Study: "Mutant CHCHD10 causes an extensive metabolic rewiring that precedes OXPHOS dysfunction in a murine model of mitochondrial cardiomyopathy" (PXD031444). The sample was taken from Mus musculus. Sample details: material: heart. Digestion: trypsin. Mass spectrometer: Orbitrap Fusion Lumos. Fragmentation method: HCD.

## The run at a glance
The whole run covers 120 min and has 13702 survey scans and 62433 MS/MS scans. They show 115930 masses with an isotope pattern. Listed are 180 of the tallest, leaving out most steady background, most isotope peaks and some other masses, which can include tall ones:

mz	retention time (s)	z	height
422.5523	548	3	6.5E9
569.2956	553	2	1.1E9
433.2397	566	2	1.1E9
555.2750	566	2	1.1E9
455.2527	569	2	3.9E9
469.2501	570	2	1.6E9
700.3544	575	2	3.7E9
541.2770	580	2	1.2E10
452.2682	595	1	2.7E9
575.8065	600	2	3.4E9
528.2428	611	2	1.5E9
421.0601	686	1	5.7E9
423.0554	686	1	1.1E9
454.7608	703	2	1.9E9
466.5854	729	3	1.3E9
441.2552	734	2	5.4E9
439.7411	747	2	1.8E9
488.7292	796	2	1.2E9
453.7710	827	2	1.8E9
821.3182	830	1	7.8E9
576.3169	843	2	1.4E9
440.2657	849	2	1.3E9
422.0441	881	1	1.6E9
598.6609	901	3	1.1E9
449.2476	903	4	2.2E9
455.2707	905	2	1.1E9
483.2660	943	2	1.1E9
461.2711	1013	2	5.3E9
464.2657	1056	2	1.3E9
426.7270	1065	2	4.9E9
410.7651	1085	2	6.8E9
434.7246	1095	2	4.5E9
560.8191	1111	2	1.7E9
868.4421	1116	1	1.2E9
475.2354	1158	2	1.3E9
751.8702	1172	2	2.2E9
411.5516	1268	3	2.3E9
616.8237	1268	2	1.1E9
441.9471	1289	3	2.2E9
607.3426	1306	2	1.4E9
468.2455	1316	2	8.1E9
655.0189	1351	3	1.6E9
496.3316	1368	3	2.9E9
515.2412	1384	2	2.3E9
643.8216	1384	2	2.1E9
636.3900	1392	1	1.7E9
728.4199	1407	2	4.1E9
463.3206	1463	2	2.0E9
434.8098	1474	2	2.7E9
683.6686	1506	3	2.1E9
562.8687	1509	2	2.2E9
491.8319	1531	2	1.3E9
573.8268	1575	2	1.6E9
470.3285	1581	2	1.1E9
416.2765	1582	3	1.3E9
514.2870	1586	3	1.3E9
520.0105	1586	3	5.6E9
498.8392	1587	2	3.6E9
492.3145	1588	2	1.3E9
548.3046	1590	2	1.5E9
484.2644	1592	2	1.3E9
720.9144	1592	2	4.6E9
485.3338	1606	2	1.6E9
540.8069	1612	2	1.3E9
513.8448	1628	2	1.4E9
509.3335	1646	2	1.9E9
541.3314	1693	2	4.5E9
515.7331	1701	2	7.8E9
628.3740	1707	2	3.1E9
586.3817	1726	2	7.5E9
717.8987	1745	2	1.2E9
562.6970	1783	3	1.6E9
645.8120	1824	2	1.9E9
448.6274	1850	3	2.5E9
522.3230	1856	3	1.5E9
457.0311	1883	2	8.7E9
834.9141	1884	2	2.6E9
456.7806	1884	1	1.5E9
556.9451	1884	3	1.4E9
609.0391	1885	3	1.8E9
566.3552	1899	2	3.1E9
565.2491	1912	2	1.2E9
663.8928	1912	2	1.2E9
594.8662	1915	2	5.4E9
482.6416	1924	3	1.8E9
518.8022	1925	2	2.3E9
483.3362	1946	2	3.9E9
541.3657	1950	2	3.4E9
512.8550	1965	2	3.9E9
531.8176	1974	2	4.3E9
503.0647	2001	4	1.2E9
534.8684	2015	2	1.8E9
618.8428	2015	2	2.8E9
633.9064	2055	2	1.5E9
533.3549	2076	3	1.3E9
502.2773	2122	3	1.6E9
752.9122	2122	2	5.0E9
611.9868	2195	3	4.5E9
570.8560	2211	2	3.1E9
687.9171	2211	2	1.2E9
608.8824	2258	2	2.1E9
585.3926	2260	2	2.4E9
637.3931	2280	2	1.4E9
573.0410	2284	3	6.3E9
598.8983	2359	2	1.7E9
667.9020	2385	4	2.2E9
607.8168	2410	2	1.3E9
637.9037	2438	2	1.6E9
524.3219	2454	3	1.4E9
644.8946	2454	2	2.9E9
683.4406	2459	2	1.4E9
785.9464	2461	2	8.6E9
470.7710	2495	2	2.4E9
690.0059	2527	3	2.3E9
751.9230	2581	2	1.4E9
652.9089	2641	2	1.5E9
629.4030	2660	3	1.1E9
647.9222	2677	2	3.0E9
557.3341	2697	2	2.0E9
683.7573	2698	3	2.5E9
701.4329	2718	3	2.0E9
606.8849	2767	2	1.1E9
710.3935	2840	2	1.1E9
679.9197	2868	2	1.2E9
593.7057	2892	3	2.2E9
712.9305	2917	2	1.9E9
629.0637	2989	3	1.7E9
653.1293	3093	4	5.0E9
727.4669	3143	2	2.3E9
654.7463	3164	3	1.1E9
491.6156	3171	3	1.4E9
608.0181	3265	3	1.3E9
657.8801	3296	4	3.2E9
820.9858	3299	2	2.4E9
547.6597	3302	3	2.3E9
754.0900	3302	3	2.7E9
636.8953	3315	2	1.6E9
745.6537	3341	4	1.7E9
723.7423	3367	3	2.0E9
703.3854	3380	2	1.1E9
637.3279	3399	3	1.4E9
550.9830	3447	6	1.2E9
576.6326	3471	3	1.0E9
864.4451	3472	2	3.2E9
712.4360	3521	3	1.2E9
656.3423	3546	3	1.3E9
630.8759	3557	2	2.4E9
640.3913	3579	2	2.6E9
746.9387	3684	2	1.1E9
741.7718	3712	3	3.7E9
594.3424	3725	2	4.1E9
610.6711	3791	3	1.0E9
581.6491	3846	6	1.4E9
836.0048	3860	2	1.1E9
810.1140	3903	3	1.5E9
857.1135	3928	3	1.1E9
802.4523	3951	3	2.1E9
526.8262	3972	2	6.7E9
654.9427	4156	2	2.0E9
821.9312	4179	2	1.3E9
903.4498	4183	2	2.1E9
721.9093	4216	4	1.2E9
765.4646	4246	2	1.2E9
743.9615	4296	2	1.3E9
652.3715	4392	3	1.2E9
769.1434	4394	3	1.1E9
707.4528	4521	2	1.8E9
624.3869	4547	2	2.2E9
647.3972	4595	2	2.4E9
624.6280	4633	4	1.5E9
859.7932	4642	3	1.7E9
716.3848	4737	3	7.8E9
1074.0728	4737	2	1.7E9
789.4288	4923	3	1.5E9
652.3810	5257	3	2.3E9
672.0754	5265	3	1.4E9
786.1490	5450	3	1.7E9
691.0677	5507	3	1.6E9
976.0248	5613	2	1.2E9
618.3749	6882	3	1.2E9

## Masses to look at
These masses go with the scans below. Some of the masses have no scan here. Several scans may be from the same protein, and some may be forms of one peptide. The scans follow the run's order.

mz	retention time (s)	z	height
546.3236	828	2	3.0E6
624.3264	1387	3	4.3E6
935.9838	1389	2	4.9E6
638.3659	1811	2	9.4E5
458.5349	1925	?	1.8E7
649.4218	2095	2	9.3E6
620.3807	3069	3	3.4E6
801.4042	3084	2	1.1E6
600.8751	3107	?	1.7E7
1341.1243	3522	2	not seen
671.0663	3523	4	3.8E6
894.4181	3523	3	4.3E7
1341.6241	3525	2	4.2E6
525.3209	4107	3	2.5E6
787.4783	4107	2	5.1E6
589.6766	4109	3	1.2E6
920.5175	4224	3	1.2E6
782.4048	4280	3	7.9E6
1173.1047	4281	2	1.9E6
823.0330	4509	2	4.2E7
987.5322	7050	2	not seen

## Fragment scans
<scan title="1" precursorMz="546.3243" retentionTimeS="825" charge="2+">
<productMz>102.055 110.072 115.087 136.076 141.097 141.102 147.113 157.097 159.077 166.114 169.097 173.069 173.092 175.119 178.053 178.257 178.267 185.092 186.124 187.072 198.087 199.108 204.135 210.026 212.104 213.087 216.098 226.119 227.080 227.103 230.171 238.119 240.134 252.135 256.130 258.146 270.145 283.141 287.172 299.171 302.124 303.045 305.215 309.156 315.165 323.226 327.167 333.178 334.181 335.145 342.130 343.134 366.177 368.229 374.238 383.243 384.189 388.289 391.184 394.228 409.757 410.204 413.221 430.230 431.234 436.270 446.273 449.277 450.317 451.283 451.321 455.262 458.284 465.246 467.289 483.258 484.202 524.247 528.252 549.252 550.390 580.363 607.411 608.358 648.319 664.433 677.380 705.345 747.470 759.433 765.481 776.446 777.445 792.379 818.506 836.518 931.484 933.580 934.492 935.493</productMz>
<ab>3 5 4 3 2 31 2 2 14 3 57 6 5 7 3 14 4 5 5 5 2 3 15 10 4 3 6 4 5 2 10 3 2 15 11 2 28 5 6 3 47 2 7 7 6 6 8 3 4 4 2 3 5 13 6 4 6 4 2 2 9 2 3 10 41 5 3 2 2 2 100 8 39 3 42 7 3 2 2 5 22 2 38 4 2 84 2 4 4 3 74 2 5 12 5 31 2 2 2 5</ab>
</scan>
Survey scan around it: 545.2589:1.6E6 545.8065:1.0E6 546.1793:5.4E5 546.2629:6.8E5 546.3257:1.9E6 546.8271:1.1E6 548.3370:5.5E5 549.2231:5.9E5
Best candidate: SAPATGGVK[+304.2071]
Conf.: 99%
Source protein: Histone H3.1 (H3c1, P68433) (or a close relative)
Annotated peaks: {"451.321": "y1", "550.390": "y2", "607.411": "y3", "664.433": "y4", "765.481": "y5", "383.243": "y5++", "836.518": "y6", "467.289": "y7++", "159.077": "b2", "256.130": "b3", "327.167": "b4", "747.470": "y5-H2O", "374.238": "y5-H2O++", "818.506": "y6-H2O", "409.757": "y6-H2O++", "458.284": "y7-H2O++", "238.119": "b3-H2O", "309.156": "b4-H2O", "410.204": "b5-H2O", "524.247": "b7-H2O", "299.171": "a4", "141.102": "AP-CO internal", "157.097": "GV internal", "169.097": "AP internal", "173.092": "AT internal", "198.087": "TGG-H2O internal", "216.098": "TGG internal", "240.134": "APA internal", "252.135": "PAT-H2O internal", "270.145": "PAT internal", "315.165": "TGGV internal", "384.189": "PATGG internal", "483.258": "PATGGV internal", "305.215": "whole tag"}

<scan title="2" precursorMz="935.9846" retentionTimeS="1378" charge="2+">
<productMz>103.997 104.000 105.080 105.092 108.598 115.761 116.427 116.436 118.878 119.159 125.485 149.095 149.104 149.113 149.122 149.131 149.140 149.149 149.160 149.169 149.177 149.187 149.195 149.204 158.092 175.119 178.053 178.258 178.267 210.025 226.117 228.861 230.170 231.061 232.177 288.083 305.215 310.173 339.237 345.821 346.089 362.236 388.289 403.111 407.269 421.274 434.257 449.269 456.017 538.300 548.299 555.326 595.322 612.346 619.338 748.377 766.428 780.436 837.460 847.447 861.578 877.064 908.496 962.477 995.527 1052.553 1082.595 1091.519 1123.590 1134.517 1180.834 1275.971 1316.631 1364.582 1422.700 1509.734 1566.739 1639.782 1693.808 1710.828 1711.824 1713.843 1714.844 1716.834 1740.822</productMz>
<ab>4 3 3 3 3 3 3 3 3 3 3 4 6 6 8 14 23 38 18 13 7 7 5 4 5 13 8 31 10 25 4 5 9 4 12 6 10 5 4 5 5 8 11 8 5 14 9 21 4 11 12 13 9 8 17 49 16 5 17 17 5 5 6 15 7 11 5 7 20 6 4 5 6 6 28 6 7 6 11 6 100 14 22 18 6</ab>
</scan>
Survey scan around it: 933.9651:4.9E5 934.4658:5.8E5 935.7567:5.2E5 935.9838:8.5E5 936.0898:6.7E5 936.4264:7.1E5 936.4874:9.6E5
Best candidate: [+304.2071]-GSP[+15.9949]GEAGSAGPAGPP[+15.9949]GLR
Conf.: 70%
Competing matches: something unlisted [30%]
Source protein: Collagen alpha-2(I) chain (Col1a2, Q01149), if the peptide is right
Annotated peaks: {"175.119": "y1", "555.326": "y5", "612.346": "y6", "780.436": "y8", "837.460": "y9", "908.496": "y10", "995.527": "y11", "1052.553": "y12", "1123.590": "y13", "1422.700": "y16", "1509.734": "y17", "362.236": "b1", "449.269": "b2", "619.338": "b4", "748.377": "b5", "1091.519": "b10", "1316.631": "b13", "158.092": "y1-NH3", "538.300": "y5-NH3", "595.322": "y6-NH3", "421.274": "a2", "226.117": "AGP internal", "305.215": "whole tag"}

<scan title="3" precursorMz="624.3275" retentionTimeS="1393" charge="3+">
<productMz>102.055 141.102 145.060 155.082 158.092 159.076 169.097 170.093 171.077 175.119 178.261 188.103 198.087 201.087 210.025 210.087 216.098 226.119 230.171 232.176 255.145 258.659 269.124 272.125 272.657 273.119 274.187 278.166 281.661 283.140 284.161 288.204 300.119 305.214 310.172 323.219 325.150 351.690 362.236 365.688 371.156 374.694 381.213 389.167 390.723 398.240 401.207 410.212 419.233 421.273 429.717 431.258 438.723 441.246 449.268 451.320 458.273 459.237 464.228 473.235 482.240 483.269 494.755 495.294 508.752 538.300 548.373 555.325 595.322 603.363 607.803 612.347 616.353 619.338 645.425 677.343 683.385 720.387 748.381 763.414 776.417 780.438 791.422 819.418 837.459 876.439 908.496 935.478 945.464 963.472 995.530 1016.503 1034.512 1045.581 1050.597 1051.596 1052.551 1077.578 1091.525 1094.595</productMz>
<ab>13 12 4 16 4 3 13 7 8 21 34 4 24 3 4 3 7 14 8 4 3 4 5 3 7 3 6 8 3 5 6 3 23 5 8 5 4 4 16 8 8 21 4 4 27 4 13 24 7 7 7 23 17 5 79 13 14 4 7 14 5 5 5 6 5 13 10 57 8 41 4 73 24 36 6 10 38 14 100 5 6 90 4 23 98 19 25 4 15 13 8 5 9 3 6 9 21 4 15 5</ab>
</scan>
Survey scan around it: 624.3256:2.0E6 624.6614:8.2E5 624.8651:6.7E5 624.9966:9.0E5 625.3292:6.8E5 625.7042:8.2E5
Best candidate: [+304.2071]-GSP[+15.9949]GEAGSAGPAGPP[+15.9949]GLR
Conf.: 75%
Competing matches: something unlisted [25%]
Source protein: Collagen alpha-2(I) chain (Col1a2, Q01149), if the peptide is right
Annotated peaks: {"175.119": "y1", "288.204": "y2", "458.273": "y4", "555.325": "y5", "278.166": "y5++", "612.347": "y6", "683.385": "y7", "780.438": "y8", "390.723": "y8++", "837.459": "y9", "419.233": "y9++", "908.496": "y10", "995.530": "y11", "1052.551": "y12", "362.236": "b1", "449.268": "b2", "619.338": "b4", "748.381": "b5", "819.418": "b6", "876.439": "b7", "963.472": "b8", "1034.512": "b9", "1091.525": "b10", "158.092": "y1-NH3", "441.246": "y4-NH3", "538.300": "y5-NH3", "595.322": "y6-NH3", "763.414": "y8-NH3", "431.258": "b2-H2O", "945.464": "b8-H2O", "1016.503": "b9-H2O", "421.273": "a2", "720.387": "a5", "791.422": "a6", "935.478": "a8", "141.102": "PA-CO internal", "145.060": "GS internal", "155.082": "GP internal", "159.076": "SA internal", "169.097": "PA internal", "171.077": "P[+15.9949]G internal", "198.087": "AGS-H2O internal", "201.087": "SP[+15.9949] internal", "216.098": "AGS internal", "226.119": "AGP internal", "273.119": "GSAG internal", "283.140": "GPAG internal", "284.161": "P[+15.9949]GL internal", "300.119": "P[+15.9949]GE internal", "325.150": "GPP[+15.9949]G internal", "371.156": "P[+15.9949]GEA internal", "381.213": "PP[+15.9949]GL internal", "102.055": "imm(E)", "305.214": "whole tag"}

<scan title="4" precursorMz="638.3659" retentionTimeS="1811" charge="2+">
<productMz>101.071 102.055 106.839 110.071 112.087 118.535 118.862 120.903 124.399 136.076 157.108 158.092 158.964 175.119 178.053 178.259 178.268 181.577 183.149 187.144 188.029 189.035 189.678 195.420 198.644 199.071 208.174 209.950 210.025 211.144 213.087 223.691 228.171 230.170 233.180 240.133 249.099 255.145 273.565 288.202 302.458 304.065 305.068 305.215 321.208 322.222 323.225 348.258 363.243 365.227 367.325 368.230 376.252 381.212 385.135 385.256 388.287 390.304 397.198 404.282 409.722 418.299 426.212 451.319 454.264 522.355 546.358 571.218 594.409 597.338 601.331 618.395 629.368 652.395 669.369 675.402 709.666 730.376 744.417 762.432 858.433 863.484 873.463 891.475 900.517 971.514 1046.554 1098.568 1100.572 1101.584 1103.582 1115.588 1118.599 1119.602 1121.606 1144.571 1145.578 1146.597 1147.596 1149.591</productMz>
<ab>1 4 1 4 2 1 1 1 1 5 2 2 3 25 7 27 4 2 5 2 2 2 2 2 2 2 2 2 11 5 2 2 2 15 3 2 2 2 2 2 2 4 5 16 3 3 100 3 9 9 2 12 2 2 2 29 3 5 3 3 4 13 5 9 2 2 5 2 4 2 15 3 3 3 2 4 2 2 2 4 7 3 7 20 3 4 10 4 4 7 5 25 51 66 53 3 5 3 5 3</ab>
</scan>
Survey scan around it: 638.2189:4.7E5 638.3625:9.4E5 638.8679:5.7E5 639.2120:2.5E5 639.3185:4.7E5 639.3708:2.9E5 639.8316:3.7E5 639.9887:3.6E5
Best candidate: [+304.2071]-LQESEPIR
Conf.: 99%
Source protein: Platelet endothelial cell adhesion molecule (Pecam1, Q08481)
Annotated peaks: {"175.119": "y1", "288.202": "y2", "385.256": "y3", "601.331": "y5", "730.376": "y6", "858.433": "y7", "418.299": "b1", "546.358": "b2", "675.402": "b3", "762.432": "b4", "891.475": "b5", "157.108": "y1-H2O", "158.092": "y1-NH3", "368.230": "y3-NH3", "744.417": "b4-H2O", "873.463": "b5-H2O", "390.304": "a1", "863.484": "a5", "101.071": "imm(Q)", "102.055": "imm(E)", "112.087": "imm(R-NH3)", "305.215": "whole tag"}

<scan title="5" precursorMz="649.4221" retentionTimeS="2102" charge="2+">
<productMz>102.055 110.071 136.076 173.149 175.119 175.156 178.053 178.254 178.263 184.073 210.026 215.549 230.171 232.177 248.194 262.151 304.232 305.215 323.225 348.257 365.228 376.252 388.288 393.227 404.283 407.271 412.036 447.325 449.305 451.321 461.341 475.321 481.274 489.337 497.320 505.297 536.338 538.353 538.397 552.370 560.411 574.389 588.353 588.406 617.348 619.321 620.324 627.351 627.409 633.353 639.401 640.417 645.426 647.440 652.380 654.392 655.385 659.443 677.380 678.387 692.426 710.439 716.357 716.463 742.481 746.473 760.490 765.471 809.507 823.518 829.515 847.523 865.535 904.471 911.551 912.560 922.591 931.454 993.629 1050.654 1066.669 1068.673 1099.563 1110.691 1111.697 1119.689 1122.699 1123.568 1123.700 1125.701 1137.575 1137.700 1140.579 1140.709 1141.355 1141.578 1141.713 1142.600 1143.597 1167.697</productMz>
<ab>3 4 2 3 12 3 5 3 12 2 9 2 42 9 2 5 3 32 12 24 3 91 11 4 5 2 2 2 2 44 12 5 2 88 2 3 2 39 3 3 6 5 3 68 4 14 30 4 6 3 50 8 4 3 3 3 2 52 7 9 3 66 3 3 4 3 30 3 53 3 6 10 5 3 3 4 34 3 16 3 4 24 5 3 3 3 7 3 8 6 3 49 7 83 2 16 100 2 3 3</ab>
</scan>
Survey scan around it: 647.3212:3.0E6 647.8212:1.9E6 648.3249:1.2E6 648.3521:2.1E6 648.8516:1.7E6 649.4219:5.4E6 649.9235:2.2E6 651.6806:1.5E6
Best candidate: [+304.2071]-AIVATSK[+304.2071]
Conf.: 99%
Source protein: Platelet endothelial cell adhesion molecule (Pecam1, Q08481)
Annotated peaks: {"451.321": "y1", "538.353": "y2", "639.401": "y3", "710.439": "y4", "809.507": "y5", "922.591": "y6", "376.252": "b1", "489.337": "b2", "588.406": "b3", "659.443": "b4", "760.490": "b5", "847.523": "b6", "692.426": "y4-H2O", "742.481": "b5-H2O", "829.515": "b6-H2O", "348.257": "a1", "461.341": "a2", "560.411": "a3", "640.417": "precursor-H2O++", "305.215": "whole tag"}

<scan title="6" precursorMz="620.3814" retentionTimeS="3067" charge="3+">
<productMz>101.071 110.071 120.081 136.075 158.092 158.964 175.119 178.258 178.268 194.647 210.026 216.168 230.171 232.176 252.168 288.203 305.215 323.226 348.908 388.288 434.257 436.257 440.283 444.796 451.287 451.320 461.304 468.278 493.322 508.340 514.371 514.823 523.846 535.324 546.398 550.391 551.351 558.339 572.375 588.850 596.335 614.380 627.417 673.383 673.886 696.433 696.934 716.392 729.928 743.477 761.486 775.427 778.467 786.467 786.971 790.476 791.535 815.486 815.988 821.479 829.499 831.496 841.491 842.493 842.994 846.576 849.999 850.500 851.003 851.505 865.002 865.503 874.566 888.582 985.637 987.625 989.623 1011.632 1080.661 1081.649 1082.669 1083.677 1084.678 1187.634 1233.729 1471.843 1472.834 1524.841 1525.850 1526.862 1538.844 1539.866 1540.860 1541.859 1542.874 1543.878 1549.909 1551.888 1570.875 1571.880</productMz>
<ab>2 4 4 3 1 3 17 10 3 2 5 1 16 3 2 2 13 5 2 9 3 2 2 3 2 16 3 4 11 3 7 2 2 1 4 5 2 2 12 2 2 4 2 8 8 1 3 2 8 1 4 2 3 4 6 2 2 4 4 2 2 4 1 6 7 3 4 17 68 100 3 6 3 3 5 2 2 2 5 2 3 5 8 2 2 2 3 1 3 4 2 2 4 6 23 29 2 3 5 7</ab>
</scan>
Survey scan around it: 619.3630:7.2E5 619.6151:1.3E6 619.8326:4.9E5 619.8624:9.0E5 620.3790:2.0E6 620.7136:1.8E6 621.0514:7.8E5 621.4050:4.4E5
Best candidate: [+304.2071]-YQK[+304.2071]STELLIR
Conf.: 90%
Source protein: Histone H3.1 (H3c1, P68433) (or a close relative)
Annotated peaks: {"175.119": "y1", "288.203": "y2", "514.371": "y4", "831.496": "y7", "696.433": "y9++", "468.278": "b1", "596.335": "b2", "514.823": "b3++", "558.339": "b4++", "673.383": "b6++", "729.928": "b7++", "786.467": "b8++", "158.092": "y1-NH3", "440.283": "a1", "614.380": "precursor-H2O+++", "101.071": "imm(Q)", "136.075": "imm(Y)", "305.215": "whole tag", "673.886": "b6++ isotope", "786.971": "b8++ isotope"}

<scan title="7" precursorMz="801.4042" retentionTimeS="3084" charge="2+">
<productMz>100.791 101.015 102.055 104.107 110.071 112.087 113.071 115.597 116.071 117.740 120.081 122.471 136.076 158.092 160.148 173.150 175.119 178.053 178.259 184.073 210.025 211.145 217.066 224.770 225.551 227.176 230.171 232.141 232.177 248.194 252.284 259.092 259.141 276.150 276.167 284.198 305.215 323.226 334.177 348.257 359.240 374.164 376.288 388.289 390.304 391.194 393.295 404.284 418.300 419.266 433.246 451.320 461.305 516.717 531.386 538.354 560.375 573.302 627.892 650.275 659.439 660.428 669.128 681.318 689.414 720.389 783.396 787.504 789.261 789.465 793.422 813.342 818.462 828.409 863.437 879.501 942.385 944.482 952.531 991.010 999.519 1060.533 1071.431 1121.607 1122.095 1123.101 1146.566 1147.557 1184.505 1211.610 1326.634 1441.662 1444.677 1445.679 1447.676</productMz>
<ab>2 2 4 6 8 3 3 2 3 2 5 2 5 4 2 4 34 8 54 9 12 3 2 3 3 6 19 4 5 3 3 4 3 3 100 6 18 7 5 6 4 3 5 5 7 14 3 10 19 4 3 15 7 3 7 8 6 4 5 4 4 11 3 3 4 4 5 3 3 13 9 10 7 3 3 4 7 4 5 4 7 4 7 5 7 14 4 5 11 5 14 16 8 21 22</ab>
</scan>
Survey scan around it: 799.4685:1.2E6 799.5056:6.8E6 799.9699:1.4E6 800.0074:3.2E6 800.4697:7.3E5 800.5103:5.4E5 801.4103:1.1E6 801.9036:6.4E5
Best candidate: [+304.2071]-LLEEYSGDDTR
Conf.: 99%
Source protein: Utrophin (Utrn, E9Q6R7)
Annotated peaks: {"175.119": "y1", "276.167": "y2", "391.194": "y3", "650.275": "y6", "813.342": "y7", "942.385": "y8", "1071.431": "y9", "1184.505": "y10", "418.300": "b1", "531.386": "b2", "660.428": "b3", "789.465": "b4", "952.531": "b5", "1211.610": "b8", "1326.634": "b9", "158.092": "y1-NH3", "259.141": "y2-NH3", "374.164": "y3-NH3", "390.304": "a1", "102.055": "imm(E)", "112.087": "imm(R-NH3)", "136.076": "imm(Y)", "305.215": "whole tag"}

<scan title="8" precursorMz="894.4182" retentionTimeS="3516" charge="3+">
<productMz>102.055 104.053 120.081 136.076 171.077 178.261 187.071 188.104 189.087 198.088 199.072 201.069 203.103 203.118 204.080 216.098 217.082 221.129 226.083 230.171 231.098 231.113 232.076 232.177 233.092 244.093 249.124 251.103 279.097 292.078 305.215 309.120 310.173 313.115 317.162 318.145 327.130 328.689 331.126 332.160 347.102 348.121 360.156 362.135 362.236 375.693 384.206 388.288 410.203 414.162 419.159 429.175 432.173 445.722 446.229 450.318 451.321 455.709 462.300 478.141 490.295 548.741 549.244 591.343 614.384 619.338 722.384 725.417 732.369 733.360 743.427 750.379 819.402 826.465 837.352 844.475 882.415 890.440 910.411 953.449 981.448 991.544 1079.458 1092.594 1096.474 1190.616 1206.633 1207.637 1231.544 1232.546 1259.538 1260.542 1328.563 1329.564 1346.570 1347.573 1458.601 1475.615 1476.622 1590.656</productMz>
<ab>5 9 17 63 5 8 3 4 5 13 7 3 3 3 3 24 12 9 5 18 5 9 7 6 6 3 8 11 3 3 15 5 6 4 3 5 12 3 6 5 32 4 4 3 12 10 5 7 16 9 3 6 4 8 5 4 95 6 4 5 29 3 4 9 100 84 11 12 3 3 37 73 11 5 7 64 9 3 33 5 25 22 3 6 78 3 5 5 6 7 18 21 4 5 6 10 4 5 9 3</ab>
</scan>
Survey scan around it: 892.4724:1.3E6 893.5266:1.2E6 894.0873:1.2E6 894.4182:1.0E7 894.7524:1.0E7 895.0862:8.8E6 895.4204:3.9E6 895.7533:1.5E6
Best candidate: [+304.2071]-GQEMC[+57.0215]ADYSENTFTEYK[+304.2071]
Conf.: 99%
Source protein: Vitamin D-binding protein (Gc, P21614)
Annotated peaks: {"451.321": "y1", "614.384": "y2", "743.427": "y3", "844.475": "y4", "991.544": "y5", "1092.594": "y6", "1206.633": "y7", "362.236": "b1", "490.295": "b2", "619.338": "b3", "750.379": "b4", "910.411": "b5", "981.448": "b6", "1096.474": "b7", "1259.538": "b8", "1346.570": "b9", "1475.615": "b10", "725.417": "y3-H2O", "826.465": "y4-H2O", "732.369": "b4-H2O", "1079.458": "b7-NH3", "1328.563": "b9-H2O", "462.300": "a2", "591.343": "a3", "722.384": "a4", "882.415": "a5", "953.449": "a6", "1231.544": "a8", "187.071": "AD internal", "188.104": "NT-CO internal", "189.087": "SE-CO internal", "198.088": "NT-H2O internal", "199.072": "SE-H2O internal", "203.103": "TE-CO internal", "204.080": "C[+57.0215]A-CO internal", "216.098": "NT internal", "217.082": "SE internal", "221.129": "TF-CO internal", "226.083": "EN-H2O internal", "231.098": "TE internal", "231.113": "TF-H2O internal", "232.076": "C[+57.0215]A internal", "233.092": "YS-H2O internal", "244.093": "EN internal", "249.124": "TF internal", "251.103": "YS internal", "279.097": "DY internal", "292.078": "MC[+57.0215] internal", "313.115": "SEN-H2O internal", "331.126": "SEN internal", "347.102": "C[+57.0215]AD internal", "432.173": "SENT internal", "478.141": "MC[+57.0215]AD internal", "102.055": "imm(E)", "104.053": "imm(M)", "120.081": "imm(F)", "136.076": "imm(Y)", "305.215": "whole tag", "1207.637": "y7 isotope", "1232.546": "a8 isotope", "1260.542": "b8 isotope", "1329.564": "b9-H2O isotope"}

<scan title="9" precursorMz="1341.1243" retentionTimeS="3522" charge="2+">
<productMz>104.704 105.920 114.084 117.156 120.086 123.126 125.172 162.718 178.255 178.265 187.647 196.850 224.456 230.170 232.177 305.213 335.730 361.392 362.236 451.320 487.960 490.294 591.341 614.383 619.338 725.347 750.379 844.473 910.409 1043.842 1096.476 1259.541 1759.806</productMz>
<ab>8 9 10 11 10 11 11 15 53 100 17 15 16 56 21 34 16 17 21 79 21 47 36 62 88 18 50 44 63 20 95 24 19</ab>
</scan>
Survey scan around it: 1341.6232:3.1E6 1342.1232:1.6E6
The same neutral mass as scan 8, in a different charge state and at about the same time. Shared peaks include scan 8's b3, b4, b5, b7, b8, y1, y2 and y4.
Best candidate: [+304.2071]-GQEMC[+57.0215]ADYSENTFTEYK[+304.2071]
Conf.: 99%
Source protein: Vitamin D-binding protein (Gc, P21614)
Annotated peaks: {"451.320": "y1", "614.383": "y2", "844.473": "y4", "362.236": "b1", "490.294": "b2", "619.338": "b3", "750.379": "b4", "910.409": "b5", "1096.476": "b7", "1259.541": "b8", "591.341": "a3", "305.213": "whole tag"}

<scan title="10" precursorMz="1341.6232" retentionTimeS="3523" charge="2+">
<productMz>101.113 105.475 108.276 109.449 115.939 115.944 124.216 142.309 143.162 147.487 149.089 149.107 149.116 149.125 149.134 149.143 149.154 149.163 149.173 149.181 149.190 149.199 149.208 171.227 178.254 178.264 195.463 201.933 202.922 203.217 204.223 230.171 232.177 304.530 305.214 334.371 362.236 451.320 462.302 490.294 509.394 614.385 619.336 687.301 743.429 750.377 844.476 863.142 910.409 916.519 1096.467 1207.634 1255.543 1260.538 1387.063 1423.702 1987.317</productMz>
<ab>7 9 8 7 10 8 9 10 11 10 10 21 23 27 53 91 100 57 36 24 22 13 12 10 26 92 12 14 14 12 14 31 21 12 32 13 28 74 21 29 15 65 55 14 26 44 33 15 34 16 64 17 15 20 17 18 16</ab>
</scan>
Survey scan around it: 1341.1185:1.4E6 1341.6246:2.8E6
Relative to scan 9, the neutral mass is about 1.00 Da heavier. Recurring here: that scan's b2, b3, b4, b5, b7, y1, y2 and y4.
Best candidate: [+304.2071]-GQEMC[+57.0215]ADYSEN[+0.9840]TFTEYK[+304.2071]
Conf.: 60%
Competing matches: [+304.2071]-GQEMC[+57.0215]ADYSENTFTEYK[+304.2071] with an M+1 precursor [30%]
Deamidation and a 13C precursor both add about 1 Da.
Source protein: Vitamin D-binding protein (Gc, P21614)
Annotated peaks, taking the likeliest candidate: {"451.320": "y1", "614.385": "y2", "743.429": "y3", "844.476": "y4", "1423.702": "y9", "362.236": "b1", "490.294": "b2", "619.336": "b3", "750.377": "b4", "910.409": "b5", "1096.467": "b7", "462.302": "a2", "305.214": "whole tag"}

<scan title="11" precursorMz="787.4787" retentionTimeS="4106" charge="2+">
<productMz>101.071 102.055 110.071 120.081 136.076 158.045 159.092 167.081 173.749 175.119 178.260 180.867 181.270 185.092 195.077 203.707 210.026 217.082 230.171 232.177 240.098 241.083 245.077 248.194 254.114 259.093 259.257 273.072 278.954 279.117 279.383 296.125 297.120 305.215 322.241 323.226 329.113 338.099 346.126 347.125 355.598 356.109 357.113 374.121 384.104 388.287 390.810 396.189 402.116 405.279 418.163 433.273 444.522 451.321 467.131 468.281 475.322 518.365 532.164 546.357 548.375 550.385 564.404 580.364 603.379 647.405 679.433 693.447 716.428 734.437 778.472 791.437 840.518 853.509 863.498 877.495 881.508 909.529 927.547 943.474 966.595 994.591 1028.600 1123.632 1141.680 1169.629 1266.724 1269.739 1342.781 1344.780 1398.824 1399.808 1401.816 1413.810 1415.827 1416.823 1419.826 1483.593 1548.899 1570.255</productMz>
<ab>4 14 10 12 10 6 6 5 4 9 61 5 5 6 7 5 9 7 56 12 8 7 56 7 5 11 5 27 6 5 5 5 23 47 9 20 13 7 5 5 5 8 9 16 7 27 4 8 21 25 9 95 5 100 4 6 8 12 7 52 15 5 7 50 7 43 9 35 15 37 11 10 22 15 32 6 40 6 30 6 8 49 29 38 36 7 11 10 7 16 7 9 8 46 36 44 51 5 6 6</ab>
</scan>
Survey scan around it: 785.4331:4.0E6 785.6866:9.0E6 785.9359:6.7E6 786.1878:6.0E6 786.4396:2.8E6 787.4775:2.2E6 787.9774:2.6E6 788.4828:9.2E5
Best candidate: [+304.2071]-QLTSFIEK[+304.2071]
Conf.: 99%
Source protein: Vitamin D-binding protein (Gc, P21614)
Annotated peaks: {"451.321": "y1", "580.364": "y2", "693.447": "y3", "840.518": "y4", "927.547": "y5", "1028.600": "y6", "1141.680": "y7", "433.273": "b1", "546.357": "b2", "647.405": "b3", "734.437": "b4", "881.508": "b5", "994.591": "b6", "1123.632": "b7", "909.529": "y5-H2O", "716.428": "b4-H2O", "863.498": "b5-H2O", "405.279": "a1", "518.365": "a2", "853.509": "a5", "966.595": "a6", "778.472": "precursor-H2O++", "101.071": "imm(Q)", "102.055": "imm(E)", "120.081": "imm(F)", "305.215": "whole tag"}

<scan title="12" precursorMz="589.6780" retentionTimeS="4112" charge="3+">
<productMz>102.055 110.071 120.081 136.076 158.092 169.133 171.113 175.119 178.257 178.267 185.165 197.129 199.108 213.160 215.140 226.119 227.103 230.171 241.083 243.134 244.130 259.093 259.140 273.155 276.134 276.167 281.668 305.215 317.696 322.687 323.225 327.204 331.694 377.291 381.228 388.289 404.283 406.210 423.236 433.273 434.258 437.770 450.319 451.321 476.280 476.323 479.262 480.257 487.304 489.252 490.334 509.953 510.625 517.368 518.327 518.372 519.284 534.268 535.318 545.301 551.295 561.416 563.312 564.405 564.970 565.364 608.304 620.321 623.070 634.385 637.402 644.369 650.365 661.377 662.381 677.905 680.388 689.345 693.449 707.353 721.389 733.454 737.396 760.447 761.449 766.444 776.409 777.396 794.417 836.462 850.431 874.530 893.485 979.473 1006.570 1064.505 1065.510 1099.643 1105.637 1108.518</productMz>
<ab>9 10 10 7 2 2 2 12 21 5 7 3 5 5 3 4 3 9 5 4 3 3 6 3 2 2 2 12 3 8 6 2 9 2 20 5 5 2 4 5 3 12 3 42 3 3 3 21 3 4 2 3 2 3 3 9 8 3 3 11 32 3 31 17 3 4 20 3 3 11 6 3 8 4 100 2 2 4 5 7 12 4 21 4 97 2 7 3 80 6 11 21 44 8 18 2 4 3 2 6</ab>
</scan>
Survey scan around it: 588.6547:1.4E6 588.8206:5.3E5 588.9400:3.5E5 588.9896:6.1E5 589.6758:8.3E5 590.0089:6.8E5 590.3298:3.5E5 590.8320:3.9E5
Best candidate: [+304.2071]-GGGSVVIVGSVAGFTR
Conf.: 99%
Source protein: Dehydrogenase/reductase SDR family member 4 (Dhrs4, Q99LB2)
Annotated peaks: {"175.119": "y1", "276.167": "y2", "423.236": "y3", "480.257": "y4", "551.295": "y5", "650.365": "y6", "737.396": "y7", "794.417": "y8", "893.485": "y9", "1006.570": "y10", "1105.637": "y11", "476.280": "b3", "563.312": "b4", "662.381": "b5", "761.449": "b6", "874.530": "b7", "158.092": "y1-NH3", "259.140": "y2-NH3", "406.210": "y3-NH3", "534.268": "y5-NH3", "776.409": "y8-H2O", "777.396": "y8-NH3", "545.301": "b4-H2O", "644.369": "b5-H2O", "1099.643": "b10-H2O", "535.318": "a4", "634.385": "a5", "733.454": "a6", "171.113": "VA internal", "185.165": "VI-CO internal", "213.160": "VI internal", "226.119": "GSV-H2O internal", "244.130": "GSV internal", "276.134": "AGF internal", "120.081": "imm(F)", "305.215": "whole tag"}

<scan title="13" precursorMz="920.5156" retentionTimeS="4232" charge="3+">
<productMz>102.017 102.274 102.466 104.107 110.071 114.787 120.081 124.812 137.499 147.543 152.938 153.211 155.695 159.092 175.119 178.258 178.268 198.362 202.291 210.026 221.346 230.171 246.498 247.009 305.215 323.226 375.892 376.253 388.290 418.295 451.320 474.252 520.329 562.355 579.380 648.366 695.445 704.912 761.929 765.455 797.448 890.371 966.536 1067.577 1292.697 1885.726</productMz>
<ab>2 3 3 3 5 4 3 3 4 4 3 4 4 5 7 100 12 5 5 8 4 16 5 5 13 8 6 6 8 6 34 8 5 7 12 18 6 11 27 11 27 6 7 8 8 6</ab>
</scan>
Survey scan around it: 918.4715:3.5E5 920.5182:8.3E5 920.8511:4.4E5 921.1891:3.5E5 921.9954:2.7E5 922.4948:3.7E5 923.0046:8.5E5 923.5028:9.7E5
Best candidate: [+304.2071]-EK[+304.2071]WENLNAVTSNWQK[+304.2071]
Conf.: 99%
Source protein: Utrophin (Utrn, E9Q6R7)
Annotated peaks: {"451.320": "y1", "579.380": "y2", "765.455": "y3", "966.536": "y5", "1067.577": "y6", "648.366": "b5++", "704.912": "b6++", "761.929": "b7++", "797.448": "b8++", "562.355": "y2-NH3", "159.092": "imm(W)", "305.215": "whole tag"}

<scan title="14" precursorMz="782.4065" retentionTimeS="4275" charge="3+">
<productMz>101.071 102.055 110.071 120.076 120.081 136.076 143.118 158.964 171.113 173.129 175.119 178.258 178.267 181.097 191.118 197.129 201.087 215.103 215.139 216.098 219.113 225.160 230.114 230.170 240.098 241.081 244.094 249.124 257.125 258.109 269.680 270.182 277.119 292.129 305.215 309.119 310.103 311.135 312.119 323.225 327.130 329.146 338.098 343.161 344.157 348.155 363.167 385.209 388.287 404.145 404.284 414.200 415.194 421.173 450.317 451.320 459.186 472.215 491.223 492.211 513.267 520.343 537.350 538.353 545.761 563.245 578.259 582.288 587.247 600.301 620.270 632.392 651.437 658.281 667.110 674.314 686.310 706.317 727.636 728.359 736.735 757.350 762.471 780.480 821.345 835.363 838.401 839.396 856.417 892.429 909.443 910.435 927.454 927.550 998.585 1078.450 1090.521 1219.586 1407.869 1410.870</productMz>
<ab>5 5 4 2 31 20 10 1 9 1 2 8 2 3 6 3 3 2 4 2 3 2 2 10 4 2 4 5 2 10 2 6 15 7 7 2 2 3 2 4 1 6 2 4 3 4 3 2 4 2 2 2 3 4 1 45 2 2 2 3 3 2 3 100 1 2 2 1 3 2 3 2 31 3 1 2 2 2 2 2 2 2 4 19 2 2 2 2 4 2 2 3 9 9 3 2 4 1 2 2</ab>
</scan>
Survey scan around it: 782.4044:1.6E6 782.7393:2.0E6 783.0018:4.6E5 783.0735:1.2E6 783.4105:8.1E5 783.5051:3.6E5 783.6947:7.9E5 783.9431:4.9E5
Best candidate: GIVDQSQQAYQEAFEISK[+304.2071]
Conf.: 99%
Source protein: 14-3-3 protein zeta/delta (Ywhaz, P63101)
Annotated peaks: {"451.320": "y1", "538.353": "y2", "269.680": "y2++", "651.437": "y3", "780.480": "y4", "927.550": "y5", "998.585": "y6", "171.113": "b2", "270.182": "b3", "385.209": "b4", "513.267": "b5", "600.301": "b6", "728.359": "b7", "856.417": "b8", "927.454": "b9", "1090.521": "b10", "520.343": "y2-H2O", "762.471": "y4-H2O", "582.288": "b6-H2O", "838.401": "b8-H2O", "839.396": "b8-NH3", "909.443": "b9-H2O", "910.435": "b9-NH3", "143.118": "a2", "191.118": "AF-CO internal", "201.087": "EA internal", "215.103": "VD internal", "216.098": "QS internal", "219.113": "AF internal", "230.114": "QE-CO internal", "240.098": "QE-H2O internal", "244.094": "DQ internal", "249.124": "FE-CO internal", "257.125": "QQ internal", "258.109": "QE internal", "277.119": "FE internal", "292.129": "YQ internal", "311.135": "QEA-H2O internal", "329.146": "QEA internal", "343.161": "VDQ internal", "344.157": "QSQ internal", "348.155": "EAF internal", "363.167": "QAY internal", "415.194": "SQQA internal", "421.173": "YQE internal", "459.186": "DQSQ internal", "472.215": "QSQQ internal", "491.223": "QQAY internal", "492.211": "AYQE internal", "101.071": "imm(Q)", "102.055": "imm(E)", "120.081": "imm(F)", "136.076": "imm(Y)", "305.215": "whole tag"}

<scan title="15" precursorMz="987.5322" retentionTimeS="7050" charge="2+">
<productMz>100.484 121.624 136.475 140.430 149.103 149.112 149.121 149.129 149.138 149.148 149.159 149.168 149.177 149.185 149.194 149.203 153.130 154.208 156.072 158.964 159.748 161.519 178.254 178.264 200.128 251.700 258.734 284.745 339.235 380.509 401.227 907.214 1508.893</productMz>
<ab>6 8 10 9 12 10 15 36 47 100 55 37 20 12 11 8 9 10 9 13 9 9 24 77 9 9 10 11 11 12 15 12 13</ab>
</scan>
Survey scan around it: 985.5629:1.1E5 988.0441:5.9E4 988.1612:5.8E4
Best candidate: no confident match

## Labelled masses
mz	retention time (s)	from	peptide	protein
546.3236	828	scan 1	SAPATGGVK[+304.2071]	H3c1 (or a close relative)
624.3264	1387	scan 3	[+304.2071]-GSP[+15.9949]GEAGSAGPAGPP[+15.9949]GLR (uncertain)	Col1a2, if the peptide is right
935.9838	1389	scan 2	[+304.2071]-GSP[+15.9949]GEAGSAGPAGPP[+15.9949]GLR (uncertain)	Col1a2, if the peptide is right
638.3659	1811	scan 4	[+304.2071]-LQESEPIR	Pecam1
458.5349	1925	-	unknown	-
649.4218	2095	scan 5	[+304.2071]-AIVATSK[+304.2071]	Pecam1
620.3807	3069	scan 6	[+304.2071]-YQK[+304.2071]STELLIR	H3c1 (or a close relative)
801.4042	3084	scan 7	[+304.2071]-LLEEYSGDDTR	Utrn
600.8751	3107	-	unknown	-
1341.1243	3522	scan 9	[+304.2071]-GQEMC[+57.0215]ADYSENTFTEYK[+304.2071]	Gc
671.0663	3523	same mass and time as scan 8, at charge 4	[+304.2071]-GQEMC[+57.0215]ADYSENTFTEYK[+304.2071]	Gc
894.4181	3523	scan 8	[+304.2071]-GQEMC[+57.0215]ADYSENTFTEYK[+304.2071]	Gc
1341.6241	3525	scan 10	[+304.2071]-GQEMC[+57.0215]ADYSEN[+0.9840]TFTEYK[+304.2071] (uncertain)	Gc
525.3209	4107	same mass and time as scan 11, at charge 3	[+304.2071]-QLTSFIEK[+304.2071]	Gc
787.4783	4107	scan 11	[+304.2071]-QLTSFIEK[+304.2071]	Gc
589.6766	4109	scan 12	[+304.2071]-GGGSVVIVGSVAGFTR	Dhrs4
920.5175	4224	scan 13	[+304.2071]-EK[+304.2071]WENLNAVTSNWQK[+304.2071]	Utrn
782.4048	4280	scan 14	GIVDQSQQAYQEAFEISK[+304.2071]	Ywhaz
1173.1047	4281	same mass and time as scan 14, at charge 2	GIVDQSQQAYQEAFEISK[+304.2071]	Ywhaz
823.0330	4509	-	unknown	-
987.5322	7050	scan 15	unknown	-

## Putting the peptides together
- Scans 1 and 6: 2 peptides of Histone H3.1 (H3c1, P68433). These scans cover residues 29-37 and 55-64 of its 136 residues. Each could also come from a close relative.
- Scans 4 and 5: 2 peptides of Platelet endothelial cell adhesion molecule (Pecam1, Q08481). These scans cover residues 205-212 and 266-272 of its 727 residues.
- Scans 7 and 13: 2 peptides of Utrophin (Utrn, E9Q6R7). These scans cover residues 2399-2409 and 2668-2682 of its 3430 residues.
- Scans 8, 9, 10 and 11: 2 peptides of Vitamin D-binding protein (Gc, P21614). These scans cover residues 395-419 of its 476 residues.